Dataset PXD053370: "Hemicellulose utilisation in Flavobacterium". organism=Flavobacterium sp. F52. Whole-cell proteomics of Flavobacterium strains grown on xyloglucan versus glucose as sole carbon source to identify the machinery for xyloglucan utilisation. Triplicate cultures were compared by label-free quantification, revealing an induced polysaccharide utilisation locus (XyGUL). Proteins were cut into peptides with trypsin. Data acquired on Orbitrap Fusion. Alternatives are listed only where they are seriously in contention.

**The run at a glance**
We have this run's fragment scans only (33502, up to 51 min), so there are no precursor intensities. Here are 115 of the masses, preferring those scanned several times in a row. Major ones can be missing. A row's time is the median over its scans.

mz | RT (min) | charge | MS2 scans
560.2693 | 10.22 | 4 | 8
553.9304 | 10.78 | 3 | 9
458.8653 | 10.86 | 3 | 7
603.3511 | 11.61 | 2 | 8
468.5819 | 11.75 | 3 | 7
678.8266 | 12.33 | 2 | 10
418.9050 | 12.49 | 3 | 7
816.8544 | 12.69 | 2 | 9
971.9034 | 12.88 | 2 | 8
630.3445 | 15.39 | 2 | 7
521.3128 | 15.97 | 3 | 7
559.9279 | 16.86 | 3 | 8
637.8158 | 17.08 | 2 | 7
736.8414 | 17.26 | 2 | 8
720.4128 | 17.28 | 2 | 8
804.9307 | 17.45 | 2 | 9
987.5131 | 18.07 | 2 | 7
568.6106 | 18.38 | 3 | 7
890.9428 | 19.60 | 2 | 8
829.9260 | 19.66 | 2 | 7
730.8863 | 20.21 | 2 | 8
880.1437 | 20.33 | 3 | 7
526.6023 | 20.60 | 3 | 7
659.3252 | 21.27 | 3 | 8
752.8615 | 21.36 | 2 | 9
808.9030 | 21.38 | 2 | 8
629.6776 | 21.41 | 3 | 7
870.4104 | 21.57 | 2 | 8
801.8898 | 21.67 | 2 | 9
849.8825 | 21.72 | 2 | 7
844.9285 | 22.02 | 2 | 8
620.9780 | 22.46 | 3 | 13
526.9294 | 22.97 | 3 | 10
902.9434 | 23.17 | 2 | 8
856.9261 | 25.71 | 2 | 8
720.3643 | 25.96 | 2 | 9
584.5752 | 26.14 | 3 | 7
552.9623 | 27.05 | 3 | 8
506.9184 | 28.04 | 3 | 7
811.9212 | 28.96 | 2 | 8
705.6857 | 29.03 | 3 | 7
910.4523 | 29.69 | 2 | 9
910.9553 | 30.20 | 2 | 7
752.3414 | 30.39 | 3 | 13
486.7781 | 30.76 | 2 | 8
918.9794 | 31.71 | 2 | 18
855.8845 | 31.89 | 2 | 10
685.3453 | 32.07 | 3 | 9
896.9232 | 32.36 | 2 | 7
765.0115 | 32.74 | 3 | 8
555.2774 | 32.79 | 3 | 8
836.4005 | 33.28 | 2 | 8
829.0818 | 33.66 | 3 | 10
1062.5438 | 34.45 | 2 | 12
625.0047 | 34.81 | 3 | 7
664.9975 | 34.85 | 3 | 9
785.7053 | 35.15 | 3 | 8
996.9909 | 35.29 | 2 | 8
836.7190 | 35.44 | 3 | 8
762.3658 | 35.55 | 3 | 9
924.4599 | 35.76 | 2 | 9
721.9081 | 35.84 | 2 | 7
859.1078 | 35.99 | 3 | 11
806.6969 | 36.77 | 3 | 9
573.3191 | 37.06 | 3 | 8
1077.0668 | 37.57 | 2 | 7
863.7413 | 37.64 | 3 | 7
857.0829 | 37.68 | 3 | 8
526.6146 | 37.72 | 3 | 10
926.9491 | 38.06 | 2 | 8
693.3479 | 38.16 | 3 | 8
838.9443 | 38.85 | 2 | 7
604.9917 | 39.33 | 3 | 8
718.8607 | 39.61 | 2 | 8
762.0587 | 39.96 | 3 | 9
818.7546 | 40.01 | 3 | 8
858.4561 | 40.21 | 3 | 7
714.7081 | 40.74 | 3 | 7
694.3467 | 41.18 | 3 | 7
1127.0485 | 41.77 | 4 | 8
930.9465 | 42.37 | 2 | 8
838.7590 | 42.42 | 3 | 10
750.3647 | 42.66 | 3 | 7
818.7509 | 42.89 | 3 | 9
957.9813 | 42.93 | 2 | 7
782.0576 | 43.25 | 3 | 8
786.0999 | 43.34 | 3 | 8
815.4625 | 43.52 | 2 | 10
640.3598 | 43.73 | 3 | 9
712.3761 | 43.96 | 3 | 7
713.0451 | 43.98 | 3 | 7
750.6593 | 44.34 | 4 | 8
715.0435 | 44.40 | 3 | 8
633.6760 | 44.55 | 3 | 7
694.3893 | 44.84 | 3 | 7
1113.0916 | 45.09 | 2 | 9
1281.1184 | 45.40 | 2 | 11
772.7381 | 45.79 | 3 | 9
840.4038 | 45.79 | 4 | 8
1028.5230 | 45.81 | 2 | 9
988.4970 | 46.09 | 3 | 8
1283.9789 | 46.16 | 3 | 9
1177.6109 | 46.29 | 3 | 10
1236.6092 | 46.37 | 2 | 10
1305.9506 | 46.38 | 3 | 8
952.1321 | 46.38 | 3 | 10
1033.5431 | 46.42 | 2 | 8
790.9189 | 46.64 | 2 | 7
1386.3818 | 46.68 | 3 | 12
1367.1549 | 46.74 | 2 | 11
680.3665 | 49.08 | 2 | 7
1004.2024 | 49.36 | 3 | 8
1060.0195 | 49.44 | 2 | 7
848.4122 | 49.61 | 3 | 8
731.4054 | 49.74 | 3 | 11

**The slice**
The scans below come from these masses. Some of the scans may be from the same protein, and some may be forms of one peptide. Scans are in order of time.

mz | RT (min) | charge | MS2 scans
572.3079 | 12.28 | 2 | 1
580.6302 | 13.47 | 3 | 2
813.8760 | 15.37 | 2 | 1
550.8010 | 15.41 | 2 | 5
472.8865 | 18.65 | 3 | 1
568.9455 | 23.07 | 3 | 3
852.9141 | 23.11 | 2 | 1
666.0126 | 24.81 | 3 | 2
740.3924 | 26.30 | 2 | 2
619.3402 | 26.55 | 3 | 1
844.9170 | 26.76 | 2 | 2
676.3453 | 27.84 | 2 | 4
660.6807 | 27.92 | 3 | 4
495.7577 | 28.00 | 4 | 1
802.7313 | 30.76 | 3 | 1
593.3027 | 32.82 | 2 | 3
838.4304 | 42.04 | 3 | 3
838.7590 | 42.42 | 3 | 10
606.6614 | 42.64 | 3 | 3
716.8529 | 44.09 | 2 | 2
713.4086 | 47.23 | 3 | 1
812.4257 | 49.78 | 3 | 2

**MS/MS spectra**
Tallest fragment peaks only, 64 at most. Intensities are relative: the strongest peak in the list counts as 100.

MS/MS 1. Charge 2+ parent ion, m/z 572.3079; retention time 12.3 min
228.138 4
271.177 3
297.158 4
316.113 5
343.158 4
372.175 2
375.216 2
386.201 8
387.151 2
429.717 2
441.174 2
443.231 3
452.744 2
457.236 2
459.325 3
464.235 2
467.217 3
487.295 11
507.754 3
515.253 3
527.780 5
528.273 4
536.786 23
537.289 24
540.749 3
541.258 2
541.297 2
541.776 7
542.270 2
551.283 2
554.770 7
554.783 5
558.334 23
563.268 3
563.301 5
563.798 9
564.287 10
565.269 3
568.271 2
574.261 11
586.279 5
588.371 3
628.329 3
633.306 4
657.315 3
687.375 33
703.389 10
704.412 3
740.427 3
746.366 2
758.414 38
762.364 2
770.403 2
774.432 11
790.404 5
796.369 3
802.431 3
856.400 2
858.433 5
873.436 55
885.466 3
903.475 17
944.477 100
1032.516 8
Best candidate: AKADAEALQAR
ID confidence: confident, 99%
Peak assignments: 487.30 y4; 558.33 y5; 687.38 y6; 758.41 y7; 873.44 y8; 944.48 y9; 536.79 y10^2; 271.18 b3; 386.20 b4; 457.24 b5; 586.28 b6; 657.32 b7; 770.40 b8; 856.40 y8-NH3; 464.24 y9-NH3^2; 527.78 y10-H2O^2; 528.27 y10-NH3^2; 568.27 b6-H2O; 563.30 precursor-H2O^2; 563.80 precursor-NH3^2; 316.11 internal DAE; 387.15 internal ADAE; 537.29 y10^2 iso1

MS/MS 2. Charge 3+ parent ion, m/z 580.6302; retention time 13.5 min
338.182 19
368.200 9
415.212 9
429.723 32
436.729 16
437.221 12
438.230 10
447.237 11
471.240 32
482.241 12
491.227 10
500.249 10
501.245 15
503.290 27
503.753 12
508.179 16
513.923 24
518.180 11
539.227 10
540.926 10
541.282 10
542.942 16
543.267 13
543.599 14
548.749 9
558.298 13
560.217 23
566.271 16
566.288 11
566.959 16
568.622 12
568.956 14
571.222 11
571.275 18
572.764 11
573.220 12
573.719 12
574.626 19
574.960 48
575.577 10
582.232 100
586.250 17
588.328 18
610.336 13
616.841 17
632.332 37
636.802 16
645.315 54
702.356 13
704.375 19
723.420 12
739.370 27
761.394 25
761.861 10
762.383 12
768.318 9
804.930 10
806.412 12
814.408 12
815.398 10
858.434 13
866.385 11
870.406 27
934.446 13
Best candidate: LSHIHFASNTEAEKR
ID confidence: confident, 99%
Peak assignments: 503.29 y4; 632.33 y5; 934.45 y8; 645.32 y11^2; 513.92 y13^3; 338.18 b3; 588.33 b5; 368.20 b6^2; 447.24 b8^2; 415.21 y7-H2O^2; 636.80 y11-NH3^2; 761.39 y13-H2O^2; 761.86 y13-NH3^2; 438.23 b8-H2O^2; 574.63 precursor-H2O^3; 574.96 precursor-NH3^3

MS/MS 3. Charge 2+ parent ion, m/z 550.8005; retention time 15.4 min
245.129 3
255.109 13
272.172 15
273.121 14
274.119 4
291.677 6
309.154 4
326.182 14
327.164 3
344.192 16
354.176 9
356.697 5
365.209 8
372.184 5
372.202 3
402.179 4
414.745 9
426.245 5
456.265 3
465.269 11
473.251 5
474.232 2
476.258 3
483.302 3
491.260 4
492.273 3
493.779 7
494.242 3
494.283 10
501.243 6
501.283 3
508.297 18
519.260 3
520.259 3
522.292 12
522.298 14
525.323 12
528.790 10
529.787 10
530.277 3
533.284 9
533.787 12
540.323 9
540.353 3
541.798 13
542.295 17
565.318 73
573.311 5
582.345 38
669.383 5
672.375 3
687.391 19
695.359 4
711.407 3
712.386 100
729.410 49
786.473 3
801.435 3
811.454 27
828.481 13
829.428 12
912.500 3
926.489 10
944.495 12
Best candidate: GGGTVFGPRPR
ID confidence: confident, 99%
From: Large ribosomal subunit protein uL4 (rplD, A0AAC9GIF0, Flavobacterium anhuiense)
Peak assignments: 272.17 y2; 525.32 y4; 582.35 y5; 291.68 y5^2; 729.41 y6; 365.21 y6^2; 828.48 y7; 414.75 y7^2; 465.27 y8^2; 493.78 y9^2; 522.29 y10^2; 273.12 b4; 372.18 b5; 519.26 b6; 829.43 b9; 926.49 b10; 508.30 y4-NH3; 565.32 y5-NH3; 712.39 y6-NH3; 356.70 y6-NH3^2; 811.45 y7-NH3; 912.50 y8-NH3; 456.27 y8-H2O^2; 255.11 b4-H2O; 354.18 b5-H2O; 501.24 b6-H2O; 344.19 a5; 491.26 a6; 801.44 a9; 541.80 precursor-H2O^2; 542.30 precursor-NH3^2

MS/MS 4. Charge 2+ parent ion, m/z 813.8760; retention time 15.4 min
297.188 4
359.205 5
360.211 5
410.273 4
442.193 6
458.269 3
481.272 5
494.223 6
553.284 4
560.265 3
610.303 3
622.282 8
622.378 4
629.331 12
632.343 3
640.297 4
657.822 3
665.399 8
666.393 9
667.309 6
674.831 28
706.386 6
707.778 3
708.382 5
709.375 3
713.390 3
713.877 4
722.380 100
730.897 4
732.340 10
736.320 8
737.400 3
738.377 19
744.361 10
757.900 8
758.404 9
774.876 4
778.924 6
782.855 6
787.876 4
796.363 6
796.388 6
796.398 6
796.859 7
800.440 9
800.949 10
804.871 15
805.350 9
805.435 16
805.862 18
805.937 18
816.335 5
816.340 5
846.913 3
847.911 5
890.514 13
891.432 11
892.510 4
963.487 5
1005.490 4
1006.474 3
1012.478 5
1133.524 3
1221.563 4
Best candidate: YDKSQNFDGNVSPR
ID confidence: confident, 99%
Peak assignments: 359.21 y3; 458.27 y4; 629.33 y6; 744.36 y7; 891.43 y8; 1005.49 y9; 1133.52 y10; 674.83 y12^2; 732.34 y13^2; 494.22 b4; 622.28 b5; 736.32 b6; 442.19 b7^2; 804.87 precursor-H2O^2; 805.35 precursor-NH3^2

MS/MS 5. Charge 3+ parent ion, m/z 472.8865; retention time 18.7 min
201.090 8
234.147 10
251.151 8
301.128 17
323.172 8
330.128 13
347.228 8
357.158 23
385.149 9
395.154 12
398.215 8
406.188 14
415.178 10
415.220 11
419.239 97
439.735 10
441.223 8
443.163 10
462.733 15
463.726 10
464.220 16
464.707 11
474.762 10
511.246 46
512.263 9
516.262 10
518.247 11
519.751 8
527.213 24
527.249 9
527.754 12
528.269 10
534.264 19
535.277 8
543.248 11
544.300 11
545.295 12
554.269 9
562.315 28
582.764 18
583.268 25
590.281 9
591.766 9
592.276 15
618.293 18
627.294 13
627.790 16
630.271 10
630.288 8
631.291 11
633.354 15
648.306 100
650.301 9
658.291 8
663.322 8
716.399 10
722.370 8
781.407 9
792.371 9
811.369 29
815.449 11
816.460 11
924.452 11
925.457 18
Best candidate: YAEELYHNYSK
ID confidence: confident, 99%
From: Uronate isomerase (uxaC, A0ABY0M246, Flavobacterium anhuiense)
Peak assignments: 234.15 y2; 511.25 y4; 648.31 y5; 811.37 y6; 406.19 y6^2; 924.45 y7; 462.73 y7^2; 527.25 y8^2; 591.77 y9^2; 627.29 y10^2; 630.29 y5-H2O; 631.29 y5-NH3; 518.25 y8-H2O^2; 582.76 y9-H2O^2; 583.27 y9-NH3^2; 618.29 y10-H2O^2; 330.13 internal AEE; 627.79 y10^2 iso1

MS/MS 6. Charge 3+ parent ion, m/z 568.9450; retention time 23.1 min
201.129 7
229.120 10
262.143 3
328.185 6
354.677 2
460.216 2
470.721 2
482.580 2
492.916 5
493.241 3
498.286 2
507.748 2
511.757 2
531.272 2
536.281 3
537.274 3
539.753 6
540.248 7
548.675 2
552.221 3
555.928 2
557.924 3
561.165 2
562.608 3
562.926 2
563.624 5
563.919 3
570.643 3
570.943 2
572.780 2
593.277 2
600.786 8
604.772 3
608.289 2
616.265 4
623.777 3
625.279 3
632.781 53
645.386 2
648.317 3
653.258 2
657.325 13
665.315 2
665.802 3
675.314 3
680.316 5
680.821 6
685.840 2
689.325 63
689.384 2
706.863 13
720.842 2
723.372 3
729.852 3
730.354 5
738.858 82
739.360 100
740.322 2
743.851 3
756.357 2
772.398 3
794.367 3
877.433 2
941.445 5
Best candidate: DIVLGEHFEQM(ox)KDK
ID confidence: confident, 99%
Peak assignments: 262.14 y2; 537.27 y4; 794.37 y6; 941.45 y7; 539.75 y8^2; 632.78 y10^2; 689.33 y11^2; 738.86 y12^2; 229.12 b2; 328.19 b3; 498.29 b5; 877.43 y7-CH4SO; 600.79 y10-CH4SO^2; 623.78 y10-H2O^2; 657.33 y11-CH4SO^2; 680.32 y11-H2O^2; 680.82 y11-NH3^2; 706.86 y12-CH4SO^2; 729.85 y12-H2O^2; 730.35 y12-NH3^2; 511.76 b9-H2O^2; 739.36 y12^2 iso1

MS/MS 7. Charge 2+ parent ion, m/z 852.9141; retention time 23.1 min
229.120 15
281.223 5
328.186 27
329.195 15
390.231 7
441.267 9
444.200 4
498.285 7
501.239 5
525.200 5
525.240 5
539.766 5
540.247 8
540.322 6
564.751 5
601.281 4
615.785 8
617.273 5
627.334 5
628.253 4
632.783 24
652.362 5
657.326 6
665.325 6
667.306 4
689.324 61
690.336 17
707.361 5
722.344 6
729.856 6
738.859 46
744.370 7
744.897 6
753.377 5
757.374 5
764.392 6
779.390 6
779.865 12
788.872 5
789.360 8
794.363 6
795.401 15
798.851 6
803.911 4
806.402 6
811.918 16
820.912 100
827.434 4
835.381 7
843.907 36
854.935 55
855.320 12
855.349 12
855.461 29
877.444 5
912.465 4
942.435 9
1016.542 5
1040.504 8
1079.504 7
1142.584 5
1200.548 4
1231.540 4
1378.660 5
Same neutral mass as scan 6, at another charge and at about the same time. Recurring here: scan 6's b2, b3, b5, y6, y10^2, y11^2 and y12^2.
Best candidate: DIVLGEHFEQM(ox)KDK
ID confidence: confident, 99%
Peak assignments: 390.23 y3; 665.33 y5; 794.36 y6; 632.78 y10^2; 689.32 y11^2; 738.86 y12^2; 795.40 y13^2; 229.12 b2; 328.19 b3; 441.27 b4; 498.29 b5; 627.33 b6; 764.39 b7; 1040.50 b9; 722.34 b12^2; 779.87 b13^2; 877.44 y7-CH4SO; 657.33 y11-CH4SO^2; 729.86 y12-H2O^2; 820.91 precursor-CH4SO^2; 843.91 precursor-H2O^2

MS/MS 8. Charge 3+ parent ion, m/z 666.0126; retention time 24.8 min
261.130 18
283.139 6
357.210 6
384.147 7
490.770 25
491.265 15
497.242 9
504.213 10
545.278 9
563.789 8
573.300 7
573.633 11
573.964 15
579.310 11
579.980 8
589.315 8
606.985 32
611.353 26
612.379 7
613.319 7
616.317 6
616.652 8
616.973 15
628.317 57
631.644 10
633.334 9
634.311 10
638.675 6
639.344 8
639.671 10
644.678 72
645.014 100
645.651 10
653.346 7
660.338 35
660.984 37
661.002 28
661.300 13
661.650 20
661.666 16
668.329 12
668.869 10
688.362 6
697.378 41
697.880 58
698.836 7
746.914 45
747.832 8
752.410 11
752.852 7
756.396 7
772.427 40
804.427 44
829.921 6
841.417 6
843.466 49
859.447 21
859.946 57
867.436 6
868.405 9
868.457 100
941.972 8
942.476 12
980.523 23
Best candidate: LM(ox)QDVGDKLHAGNIELAR
ID confidence: confident, 99%
Peak assignments: 772.43 y7; 843.47 y8; 980.52 y9; 490.77 y9^2; 611.35 y11^2; 668.87 y12^2; 697.38 y13^2; 746.91 y14^2; 804.43 y15^2; 868.46 y16^2; 579.31 y16^3; 941.97 y17^2; 628.32 y17^3; 261.13 b2; 504.21 b4; 859.45 y16-H2O^2; 859.95 y16-NH3^2; 867.44 b16-NH3^2; 644.68 precursor-CH4SO^3; 660.34 precursor-NH3^3; 357.21 internal DKL; 645.01 precursor-CH4SO^3 iso1; 697.88 y13^2 iso1; 942.48 y17^2 iso1

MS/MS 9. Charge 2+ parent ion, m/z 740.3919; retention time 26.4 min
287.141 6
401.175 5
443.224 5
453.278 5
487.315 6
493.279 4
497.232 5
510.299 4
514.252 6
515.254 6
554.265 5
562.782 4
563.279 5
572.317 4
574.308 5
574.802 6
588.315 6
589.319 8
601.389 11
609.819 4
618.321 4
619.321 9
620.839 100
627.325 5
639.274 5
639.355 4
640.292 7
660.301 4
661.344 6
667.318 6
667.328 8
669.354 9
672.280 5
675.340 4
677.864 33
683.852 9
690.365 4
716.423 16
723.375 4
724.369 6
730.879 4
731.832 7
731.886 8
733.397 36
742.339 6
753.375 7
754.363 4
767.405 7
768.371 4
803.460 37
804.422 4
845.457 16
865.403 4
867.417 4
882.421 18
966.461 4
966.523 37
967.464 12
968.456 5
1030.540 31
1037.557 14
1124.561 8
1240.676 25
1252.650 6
Best candidate: INSQAYSTQNLLK
ID confidence: confident, 99%
From: Uronate isomerase (uxaC, A0ABY0M246, Flavobacterium anhuiense)
Peak assignments: 716.42 y6; 803.46 y7; 966.52 y8; 1037.56 y9; 1252.65 y11; 683.85 y12^2; 443.22 b4; 865.40 b8; 574.31 y10-H2O^2; 574.80 y10-NH3^2; 618.32 y11-NH3^2; 675.34 y12-NH3^2; 497.23 b5-NH3; 660.30 b6-NH3; 731.89 precursor-NH3^2; 401.18 internal NSQA

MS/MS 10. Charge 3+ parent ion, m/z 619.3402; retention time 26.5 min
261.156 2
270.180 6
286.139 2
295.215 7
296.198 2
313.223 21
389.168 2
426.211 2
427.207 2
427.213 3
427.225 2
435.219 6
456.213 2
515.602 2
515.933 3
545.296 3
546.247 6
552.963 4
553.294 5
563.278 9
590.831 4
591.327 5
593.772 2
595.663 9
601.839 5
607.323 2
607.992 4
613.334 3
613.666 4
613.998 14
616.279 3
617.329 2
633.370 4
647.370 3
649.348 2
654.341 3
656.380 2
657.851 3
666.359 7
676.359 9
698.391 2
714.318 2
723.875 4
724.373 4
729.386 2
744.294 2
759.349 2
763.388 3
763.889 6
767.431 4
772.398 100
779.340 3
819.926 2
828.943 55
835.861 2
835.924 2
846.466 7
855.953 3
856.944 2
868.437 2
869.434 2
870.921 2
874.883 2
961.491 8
Best candidate: AKLPDELKDGLIQSSNK
ID confidence: confident, 99%
Peak assignments: 261.16 y2; 435.22 y4; 563.28 y5; 676.36 y6; 846.47 y8; 961.49 y9; 545.30 y10^2; 601.84 y11^2; 666.36 y12^2; 723.88 y13^2; 772.40 y14^2; 828.94 y15^2; 552.96 y15^3; 595.66 y16^3; 313.22 b3; 654.34 b6; 767.43 b7; 590.83 b11^2; 647.37 b12^2; 546.25 y5-NH3; 657.85 y12-NH3^2; 763.39 y14-H2O^2; 763.89 y14-NH3^2; 295.22 b3-H2O; 296.20 b3-NH3; 613.33 precursor-H2O^3; 613.67 precursor-NH3^3; 286.14 internal DGL; 553.29 y15^3 iso1; 724.37 y13^2 iso1

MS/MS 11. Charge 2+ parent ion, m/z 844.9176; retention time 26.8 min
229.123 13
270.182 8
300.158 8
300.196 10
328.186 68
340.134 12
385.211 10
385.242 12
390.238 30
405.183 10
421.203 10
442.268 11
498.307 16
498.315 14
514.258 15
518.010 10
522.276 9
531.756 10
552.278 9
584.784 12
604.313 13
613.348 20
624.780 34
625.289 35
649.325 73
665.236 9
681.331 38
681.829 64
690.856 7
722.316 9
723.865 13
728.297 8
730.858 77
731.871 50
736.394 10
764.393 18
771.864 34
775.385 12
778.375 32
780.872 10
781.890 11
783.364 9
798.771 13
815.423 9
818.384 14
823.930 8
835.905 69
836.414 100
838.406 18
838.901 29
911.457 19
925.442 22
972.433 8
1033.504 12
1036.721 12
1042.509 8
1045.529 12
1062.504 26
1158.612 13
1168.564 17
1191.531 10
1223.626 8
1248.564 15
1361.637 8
Relative to scan 6, this peptide measures about 15.99 Da lighter. The peaks in common include that scan's b3. Shifted by that mass, divided by the ion's charge: scan 6's y6 to 778.38, y7 to 925.44, y8^2 to 531.76, y10^2 to 624.78, y11^2 to 681.33.
Best candidate: DIVLGEHFEQMKDK
ID confidence: confident, 99%
Peak assignments: 390.24 y3; 649.33 y5; 778.38 y6; 925.44 y7; 1062.50 y8; 531.76 y8^2; 1191.53 y9; 1248.56 y10; 624.78 y10^2; 1361.64 y11; 681.33 y11^2; 730.86 y12^2; 328.19 b3; 764.39 b7; 911.46 b8; 1168.56 b10; 584.78 b10^2; 771.86 b13^2; 300.20 a3; 736.39 a7; 835.91 precursor-H2O^2; 836.41 precursor-NH3^2; 270.18 internal VLG; 681.83 y11^2 iso1

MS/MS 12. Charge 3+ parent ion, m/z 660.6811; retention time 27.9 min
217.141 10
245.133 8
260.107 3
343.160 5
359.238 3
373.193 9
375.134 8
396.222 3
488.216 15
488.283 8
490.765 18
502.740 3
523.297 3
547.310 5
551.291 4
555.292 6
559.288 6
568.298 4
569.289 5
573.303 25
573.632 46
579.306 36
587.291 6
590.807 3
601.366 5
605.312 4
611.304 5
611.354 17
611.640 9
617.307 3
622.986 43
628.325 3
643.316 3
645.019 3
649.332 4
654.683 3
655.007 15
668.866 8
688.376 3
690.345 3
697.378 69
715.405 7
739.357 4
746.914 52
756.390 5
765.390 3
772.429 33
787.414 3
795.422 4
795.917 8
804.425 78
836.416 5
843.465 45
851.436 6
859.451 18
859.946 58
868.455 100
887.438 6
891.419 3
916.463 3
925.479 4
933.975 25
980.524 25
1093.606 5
Compared with scan 8, the neutral mass is about 15.99 Da lighter. Shared peaks include that scan's y9^2, y11^2, y12^2, y13^2, y14^2, y15^2, y16^2 and y16^3. Moved by the same mass, divided by the ion's charge: scan 8's b2 to 245.13, b4 to 488.22, y17^2 to 933.98, y17^3 to 622.99.
Best candidate: LMQDVGDKLHAGNIELAR
ID confidence: confident, 99%
Peak assignments: 359.24 y3; 488.28 y4; 601.37 y5; 715.41 y6; 772.43 y7; 843.47 y8; 980.52 y9; 490.77 y9^2; 1093.61 y10; 547.31 y10^2; 611.35 y11^2; 668.87 y12^2; 697.38 y13^2; 746.91 y14^2; 804.43 y15^2; 868.46 y16^2; 579.31 y16^3; 933.98 y17^2; 622.99 y17^3; 245.13 b2; 373.19 b3; 488.22 b4; 569.29 b10^2; 690.35 b13^2; 688.38 y13-H2O^2; 795.42 y15-H2O^2; 795.92 y15-NH3^2; 859.45 y16-H2O^2; 859.95 y16-NH3^2; 654.68 precursor-H2O^3; 655.01 precursor-NH3^3; 260.11 internal MQ; 343.16 internal QDV; 375.13 internal MQD

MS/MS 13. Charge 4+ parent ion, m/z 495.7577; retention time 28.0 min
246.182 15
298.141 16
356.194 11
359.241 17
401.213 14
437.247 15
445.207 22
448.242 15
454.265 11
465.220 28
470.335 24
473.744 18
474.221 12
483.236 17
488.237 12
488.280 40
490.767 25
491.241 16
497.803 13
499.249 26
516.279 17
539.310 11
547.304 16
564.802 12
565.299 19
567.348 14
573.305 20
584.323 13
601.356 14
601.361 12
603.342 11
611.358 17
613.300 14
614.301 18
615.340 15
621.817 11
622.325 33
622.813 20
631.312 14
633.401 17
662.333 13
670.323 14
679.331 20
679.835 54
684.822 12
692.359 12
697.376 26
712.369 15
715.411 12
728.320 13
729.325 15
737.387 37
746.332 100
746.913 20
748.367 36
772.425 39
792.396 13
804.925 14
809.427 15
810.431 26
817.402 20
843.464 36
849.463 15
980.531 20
Same neutral mass as scan 12, in a different charge state and at about the same time. Shared peaks include that scan's y7, y8, y9, y9^2, y10^2, y11^2, y13^2 and y14^2.
Best candidate: LMQDVGDKLHAGNIELAR
ID confidence: fairly confident, 90%
Peak assignments: 359.24 y3; 488.28 y4; 601.36 y5; 715.41 y6; 772.43 y7; 843.46 y8; 980.53 y9; 490.77 y9^2; 547.30 y10^2; 611.36 y11^2; 697.38 y13^2; 746.91 y14^2; 356.19 internal AGNI

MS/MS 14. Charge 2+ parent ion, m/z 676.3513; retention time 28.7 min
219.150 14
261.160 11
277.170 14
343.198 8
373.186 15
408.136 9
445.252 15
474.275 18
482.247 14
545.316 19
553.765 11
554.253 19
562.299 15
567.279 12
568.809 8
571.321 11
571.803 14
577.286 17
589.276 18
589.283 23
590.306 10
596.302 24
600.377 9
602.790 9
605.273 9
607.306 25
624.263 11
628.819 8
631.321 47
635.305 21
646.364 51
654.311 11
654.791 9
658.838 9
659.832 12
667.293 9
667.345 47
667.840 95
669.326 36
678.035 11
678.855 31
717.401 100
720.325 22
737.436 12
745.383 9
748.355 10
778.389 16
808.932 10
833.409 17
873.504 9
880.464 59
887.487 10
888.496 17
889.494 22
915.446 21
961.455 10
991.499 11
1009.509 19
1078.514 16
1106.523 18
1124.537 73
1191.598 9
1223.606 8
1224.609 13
Best candidate: KVDEYATALWR
ID confidence: confident, 99%
Peak assignments: 474.28 y3; 545.32 y4; 646.36 y5; 717.40 y6; 880.46 y7; 1009.51 y8; 1124.54 y9; 1223.61 y10; 343.20 b3; 635.31 b5; 991.50 b9; 1106.52 y9-H2O; 553.77 y9-H2O^2; 554.25 y9-NH3^2; 607.31 a5; 667.35 precursor-H2O^2; 667.84 precursor-NH3^2; 408.14 internal DEY

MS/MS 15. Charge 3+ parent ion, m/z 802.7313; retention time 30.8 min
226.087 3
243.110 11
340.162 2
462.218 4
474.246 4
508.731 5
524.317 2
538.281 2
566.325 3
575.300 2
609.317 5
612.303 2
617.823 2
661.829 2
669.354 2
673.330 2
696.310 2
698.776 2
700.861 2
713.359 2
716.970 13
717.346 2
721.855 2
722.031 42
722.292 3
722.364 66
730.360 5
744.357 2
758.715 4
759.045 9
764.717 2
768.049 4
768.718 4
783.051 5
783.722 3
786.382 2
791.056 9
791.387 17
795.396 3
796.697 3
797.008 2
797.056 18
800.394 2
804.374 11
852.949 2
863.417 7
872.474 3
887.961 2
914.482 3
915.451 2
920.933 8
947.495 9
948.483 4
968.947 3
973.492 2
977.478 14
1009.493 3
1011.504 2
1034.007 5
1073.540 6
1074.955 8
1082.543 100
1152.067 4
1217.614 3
Best candidate: NQPIIDYHNHLNPQFIAEDK
ID confidence: confident, 99%
From: Uronate isomerase (uxaC, A0ABY0M246, Flavobacterium anhuiense)
Peak assignments: 462.22 y4; 575.30 y5; 722.36 y6; 947.50 y8; 474.25 y8^2; 713.36 y12^2; 863.42 y14^2; 920.93 y15^2; 977.48 y16^2; 1034.01 y17^2; 1082.54 y18^2; 722.03 y18^3; 764.72 y19^3; 243.11 b2; 340.16 b3; 566.33 b5; 673.33 b11^2; 730.36 b12^2; 968.95 y16-NH3^2; 1073.54 y18-H2O^2; 721.86 b12-NH3^2; 797.06 precursor-NH3^3

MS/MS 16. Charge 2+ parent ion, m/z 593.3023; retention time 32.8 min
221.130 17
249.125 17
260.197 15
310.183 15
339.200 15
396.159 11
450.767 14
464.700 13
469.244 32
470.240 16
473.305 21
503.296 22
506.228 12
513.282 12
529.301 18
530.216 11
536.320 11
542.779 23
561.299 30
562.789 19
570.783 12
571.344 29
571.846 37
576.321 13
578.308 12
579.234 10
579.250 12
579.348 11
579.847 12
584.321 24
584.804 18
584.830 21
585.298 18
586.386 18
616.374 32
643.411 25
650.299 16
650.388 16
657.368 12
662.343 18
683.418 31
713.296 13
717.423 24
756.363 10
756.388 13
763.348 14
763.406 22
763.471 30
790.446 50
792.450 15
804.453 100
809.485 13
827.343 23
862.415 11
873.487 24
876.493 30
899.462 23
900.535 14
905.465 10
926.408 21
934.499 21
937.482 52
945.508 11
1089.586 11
Best candidate: TFM(ox)M(ox)GLNVKL
ID confidence: confident, 99%
Peak assignments: 260.20 y2; 473.31 y4; 586.39 y5; 643.41 y6; 790.45 y7; 937.48 y8; 469.24 y8^2; 542.78 y9^2; 249.13 b2; 396.16 b3; 713.30 b6; 827.34 b7; 926.41 b8; 873.49 y8-CH4SO; 862.42 b8-CH4SO; 221.13 a2

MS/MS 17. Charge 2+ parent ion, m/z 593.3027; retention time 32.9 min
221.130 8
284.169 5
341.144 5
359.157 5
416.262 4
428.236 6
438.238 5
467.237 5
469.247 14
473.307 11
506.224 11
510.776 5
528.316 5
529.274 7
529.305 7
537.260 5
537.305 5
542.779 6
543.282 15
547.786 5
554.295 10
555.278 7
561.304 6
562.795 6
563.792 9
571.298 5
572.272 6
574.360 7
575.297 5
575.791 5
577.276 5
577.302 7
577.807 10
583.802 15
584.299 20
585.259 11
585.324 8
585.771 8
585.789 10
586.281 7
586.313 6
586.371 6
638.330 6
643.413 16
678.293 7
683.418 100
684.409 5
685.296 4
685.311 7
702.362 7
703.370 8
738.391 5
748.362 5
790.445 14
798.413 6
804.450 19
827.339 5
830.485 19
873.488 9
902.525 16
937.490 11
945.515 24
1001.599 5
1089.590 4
Same precursor as scan 16 and at about the same time. Shared peaks include that scan's b7, y4, y6, y7, y8, y8^2 and y9^2.
Best candidate: TFM(ox)M(ox)GLNVKL
ID confidence: confident, 99%
Peak assignments: 473.31 y4; 643.41 y6; 790.45 y7; 937.49 y8; 469.25 y8^2; 542.78 y9^2; 827.34 b7; 873.49 y8-CH4SO; 510.78 y9-CH4SO^2; 221.13 a2; 561.30 precursor-CH4SO^2; 584.30 precursor-H2O^2

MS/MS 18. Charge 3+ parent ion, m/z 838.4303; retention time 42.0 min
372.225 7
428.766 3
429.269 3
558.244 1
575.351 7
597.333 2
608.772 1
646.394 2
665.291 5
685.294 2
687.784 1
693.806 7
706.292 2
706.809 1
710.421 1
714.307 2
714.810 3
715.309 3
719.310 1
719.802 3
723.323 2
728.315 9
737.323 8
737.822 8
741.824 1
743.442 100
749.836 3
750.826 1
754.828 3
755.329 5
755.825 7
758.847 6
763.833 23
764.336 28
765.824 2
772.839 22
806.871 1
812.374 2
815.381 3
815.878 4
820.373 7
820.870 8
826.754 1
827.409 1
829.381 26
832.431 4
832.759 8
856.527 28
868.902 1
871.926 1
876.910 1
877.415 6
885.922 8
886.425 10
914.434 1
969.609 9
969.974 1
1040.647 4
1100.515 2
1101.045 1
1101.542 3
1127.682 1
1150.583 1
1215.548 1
Best candidate: TLVFNHDSWDNGSAIIPAPAFLK
ID confidence: confident, 99%
Peak assignments: 575.35 y5; 646.39 y6; 743.44 y7; 372.23 y7^2; 856.53 y8; 428.77 y8^2; 969.61 y9; 1040.65 y10; 1127.68 y11; 827.41 b7; 914.43 b8; 1100.52 b9; 1215.55 b10; 665.29 b11^2; 693.81 b12^2; 737.32 b13^2; 772.84 b14^2; 829.38 b15^2; 885.92 b16^2; 969.97 b18^2; 685.29 b12-NH3^2; 728.32 b13-H2O^2; 763.83 b14-H2O^2; 820.37 b15-H2O^2; 820.87 b15-NH3^2; 876.91 b16-H2O^2; 877.42 b16-NH3^2; 832.43 precursor-H2O^3; 832.76 precursor-NH3^3; 429.27 y8^2 iso1; 737.82 b13^2 iso1; 764.34 b14-H2O^2 iso1; 886.43 b16^2 iso1

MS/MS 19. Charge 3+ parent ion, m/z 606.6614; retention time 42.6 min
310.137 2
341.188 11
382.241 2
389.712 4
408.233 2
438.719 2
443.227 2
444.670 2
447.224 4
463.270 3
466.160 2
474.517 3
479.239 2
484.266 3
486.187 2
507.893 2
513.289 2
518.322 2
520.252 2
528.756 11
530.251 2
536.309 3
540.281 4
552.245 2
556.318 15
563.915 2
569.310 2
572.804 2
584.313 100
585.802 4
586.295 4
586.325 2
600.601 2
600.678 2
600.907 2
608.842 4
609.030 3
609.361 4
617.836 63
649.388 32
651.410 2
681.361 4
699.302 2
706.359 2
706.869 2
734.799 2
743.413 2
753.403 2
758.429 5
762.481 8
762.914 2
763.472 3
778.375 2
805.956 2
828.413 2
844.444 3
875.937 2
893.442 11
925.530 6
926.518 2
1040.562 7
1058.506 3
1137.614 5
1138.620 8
Best candidate: TGRPTAPPDYILELFK
ID confidence: confident, 99%
Peak assignments: 536.31 y4; 649.39 y5; 762.48 y6; 925.53 y7; 463.27 y7^2; 1040.56 y8; 1137.61 y9; 569.31 y9^2; 617.84 y10^2; 584.31 b6; 681.36 b7; 341.19 b7^2; 389.71 b8^2; 893.44 b9; 447.22 b9^2; 528.76 b10^2; 706.36 b13^2; 556.32 a6; 310.14 internal PPD

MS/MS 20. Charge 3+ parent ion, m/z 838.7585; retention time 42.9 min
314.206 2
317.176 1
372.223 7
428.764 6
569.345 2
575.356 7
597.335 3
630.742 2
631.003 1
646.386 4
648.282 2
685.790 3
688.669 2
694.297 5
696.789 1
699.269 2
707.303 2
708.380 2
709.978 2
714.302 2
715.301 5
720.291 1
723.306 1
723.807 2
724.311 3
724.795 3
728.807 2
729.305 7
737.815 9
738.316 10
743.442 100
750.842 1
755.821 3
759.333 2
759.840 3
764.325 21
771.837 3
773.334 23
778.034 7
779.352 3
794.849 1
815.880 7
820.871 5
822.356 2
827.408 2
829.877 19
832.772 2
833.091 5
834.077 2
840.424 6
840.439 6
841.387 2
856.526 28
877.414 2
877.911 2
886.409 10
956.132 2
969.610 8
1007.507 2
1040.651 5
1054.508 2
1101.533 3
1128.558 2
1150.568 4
Against scan 18, the neutral mass is about 0.98 Da heavier. Recurring here: that scan's y5, y6, y7, y7^2, y8, y8^2, y9 and y10. Shifted by that mass, divided by the ion's charge: that scan's b12^2 to 694.30, b13^2 to 737.82, b14^2 to 773.33, b15^2 to 829.88, b16^2 to 886.41.
Best candidate: TLVFNHDSWDN(deam)GSAIIPAPAFLK
ID confidence: fairly confident, 85%
Peak assignments: 575.36 y5; 646.39 y6; 743.44 y7; 372.22 y7^2; 856.53 y8; 428.76 y8^2; 969.61 y9; 1040.65 y10; 1150.57 y21^2; 314.21 b3; 827.41 b7; 694.30 b12^2; 737.82 b13^2; 773.33 b14^2; 829.88 b15^2; 886.41 b16^2; 1054.51 b20^2; 685.79 b12-NH3^2; 728.81 b13-H2O^2; 729.31 b13-NH3^2; 764.33 b14-H2O^2; 820.87 b15-H2O^2; 877.41 b16-H2O^2; 877.91 b16-NH3^2; 833.09 precursor-NH3^3; 597.34 internal PAPAFL; 738.32 b13^2 iso1

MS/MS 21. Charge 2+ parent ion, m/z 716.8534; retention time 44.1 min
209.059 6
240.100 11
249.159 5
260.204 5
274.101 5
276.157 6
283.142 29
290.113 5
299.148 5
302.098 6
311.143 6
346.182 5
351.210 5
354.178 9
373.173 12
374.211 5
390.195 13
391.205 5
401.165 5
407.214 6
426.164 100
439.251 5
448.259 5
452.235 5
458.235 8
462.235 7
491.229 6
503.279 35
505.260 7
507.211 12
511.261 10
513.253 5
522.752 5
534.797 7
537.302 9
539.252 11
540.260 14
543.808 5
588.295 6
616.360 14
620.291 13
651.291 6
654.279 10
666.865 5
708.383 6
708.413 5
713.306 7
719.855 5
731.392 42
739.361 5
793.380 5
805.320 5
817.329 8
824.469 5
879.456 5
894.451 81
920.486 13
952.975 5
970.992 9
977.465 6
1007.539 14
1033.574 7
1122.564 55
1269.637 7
Best candidate: YFDIYDLLNEK
ID confidence: confident, 99%
From: Uronate isomerase (uxaC, A0ABY0M246, Flavobacterium anhuiense)
Peak assignments: 276.16 y2; 390.20 y3; 503.28 y4; 616.36 y5; 731.39 y6; 894.45 y7; 1007.54 y8; 1122.56 y9; 1269.64 y10; 311.14 b2; 426.16 b3; 539.25 b4; 817.33 b6; 373.17 y3-NH3; 283.14 a2; 505.26 internal IYDL

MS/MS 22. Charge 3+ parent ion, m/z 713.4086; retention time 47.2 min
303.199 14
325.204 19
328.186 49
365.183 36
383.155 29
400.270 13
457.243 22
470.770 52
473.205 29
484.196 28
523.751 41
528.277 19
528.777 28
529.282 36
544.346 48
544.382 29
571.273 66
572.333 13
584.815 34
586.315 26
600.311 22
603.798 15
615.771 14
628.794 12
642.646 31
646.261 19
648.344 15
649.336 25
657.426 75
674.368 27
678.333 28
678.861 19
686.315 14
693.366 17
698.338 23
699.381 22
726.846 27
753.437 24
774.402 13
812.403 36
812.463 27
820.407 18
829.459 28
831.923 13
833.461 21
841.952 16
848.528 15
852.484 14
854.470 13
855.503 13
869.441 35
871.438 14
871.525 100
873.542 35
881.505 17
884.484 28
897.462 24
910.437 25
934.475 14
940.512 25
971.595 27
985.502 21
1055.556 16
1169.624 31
Best candidate: IPFNLQVQDLVDVLQIGVK
ID confidence: fairly confident, 90%
From: Biopolymer transport protein ExbD (BB050_02063, A0A1G5KQ30, Flavobacterium anhuiense)
Peak assignments: 303.20 y3; 544.35 y5; 657.43 y6; 871.53 y8; 812.46 b7; 940.51 b8; 1055.56 b9

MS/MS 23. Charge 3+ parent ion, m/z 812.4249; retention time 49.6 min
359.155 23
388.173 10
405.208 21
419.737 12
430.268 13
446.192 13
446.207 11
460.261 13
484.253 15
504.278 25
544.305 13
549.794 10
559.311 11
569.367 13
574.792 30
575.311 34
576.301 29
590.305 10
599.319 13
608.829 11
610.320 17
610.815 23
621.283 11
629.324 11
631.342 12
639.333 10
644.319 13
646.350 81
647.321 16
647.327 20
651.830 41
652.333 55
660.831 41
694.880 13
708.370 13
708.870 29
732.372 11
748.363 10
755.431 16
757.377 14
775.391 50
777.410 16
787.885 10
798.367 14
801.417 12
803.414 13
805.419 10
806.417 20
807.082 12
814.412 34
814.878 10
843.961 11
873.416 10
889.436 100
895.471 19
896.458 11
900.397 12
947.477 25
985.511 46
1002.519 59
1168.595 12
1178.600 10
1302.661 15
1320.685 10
Best candidate: KVDLLDATEYATILNEAAVNSGK
ID confidence: confident, 99%
Peak assignments: 405.21 y4; 504.28 y5; 575.31 y6; 646.35 y7; 775.39 y8; 889.44 y9; 1002.52 y10; 608.83 y12^2; 569.37 b5; 755.43 b7; 985.51 b9; 574.79 b10^2; 610.32 b11^2; 1320.69 b12; 660.83 b12^2; 895.47 b16^2; 629.32 y7-NH3; 757.38 y8-H2O; 549.79 y11-NH3^2; 419.74 b8-H2O^2; 484.25 b9-H2O^2; 1302.66 b12-H2O; 651.83 b12-H2O^2; 652.33 b12-NH3^2; 708.37 b13-H2O^2; 708.87 b13-NH3^2; 806.42 precursor-H2O^3

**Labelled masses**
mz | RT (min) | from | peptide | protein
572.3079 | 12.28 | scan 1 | AKADAEALQAR | -
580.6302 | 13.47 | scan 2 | LSHIHFASNTEAEKR | -
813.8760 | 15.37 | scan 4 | YDKSQNFDGNVSPR | -
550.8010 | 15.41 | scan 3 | GGGTVFGPRPR | rplD
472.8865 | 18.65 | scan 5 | YAEELYHNYSK | uxaC
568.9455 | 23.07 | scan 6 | DIVLGEHFEQM(ox)KDK | -
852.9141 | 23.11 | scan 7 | DIVLGEHFEQM(ox)KDK | -
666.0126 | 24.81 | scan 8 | LM(ox)QDVGDKLHAGNIELAR | -
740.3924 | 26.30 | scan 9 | INSQAYSTQNLLK | uxaC
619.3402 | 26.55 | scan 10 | AKLPDELKDGLIQSSNK | -
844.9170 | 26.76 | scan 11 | DIVLGEHFEQMKDK | -
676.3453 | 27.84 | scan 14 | KVDEYATALWR | -
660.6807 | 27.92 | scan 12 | LMQDVGDKLHAGNIELAR | -
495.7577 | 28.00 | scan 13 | LMQDVGDKLHAGNIELAR | -
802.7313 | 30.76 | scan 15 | NQPIIDYHNHLNPQFIAEDK | uxaC
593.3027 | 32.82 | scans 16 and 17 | TFM(ox)M(ox)GLNVKL | -
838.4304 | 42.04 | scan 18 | TLVFNHDSWDNGSAIIPAPAFLK | -
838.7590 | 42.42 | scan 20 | TLVFNHDSWDN(deam)GSAIIPAPAFLK | -
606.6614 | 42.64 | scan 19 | TGRPTAPPDYILELFK | -
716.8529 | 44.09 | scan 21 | YFDIYDLLNEK | uxaC
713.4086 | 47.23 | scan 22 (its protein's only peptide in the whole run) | IPFNLQVQDLVDVLQIGVK | Biopolymer transport protein ExbD (A0A1G5KQ30) (rests on one peptide)
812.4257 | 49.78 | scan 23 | KVDLLDATEYATILNEAAVNSGK | -

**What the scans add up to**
- Scans 5, 9, 15 and 21: 4 peptides of Uronate isomerase (uxaC, A0ABY0M246, Flavobacterium anhuiense). These scans cover residues 16-46, 112-122 and 135-147 of its 466 residues.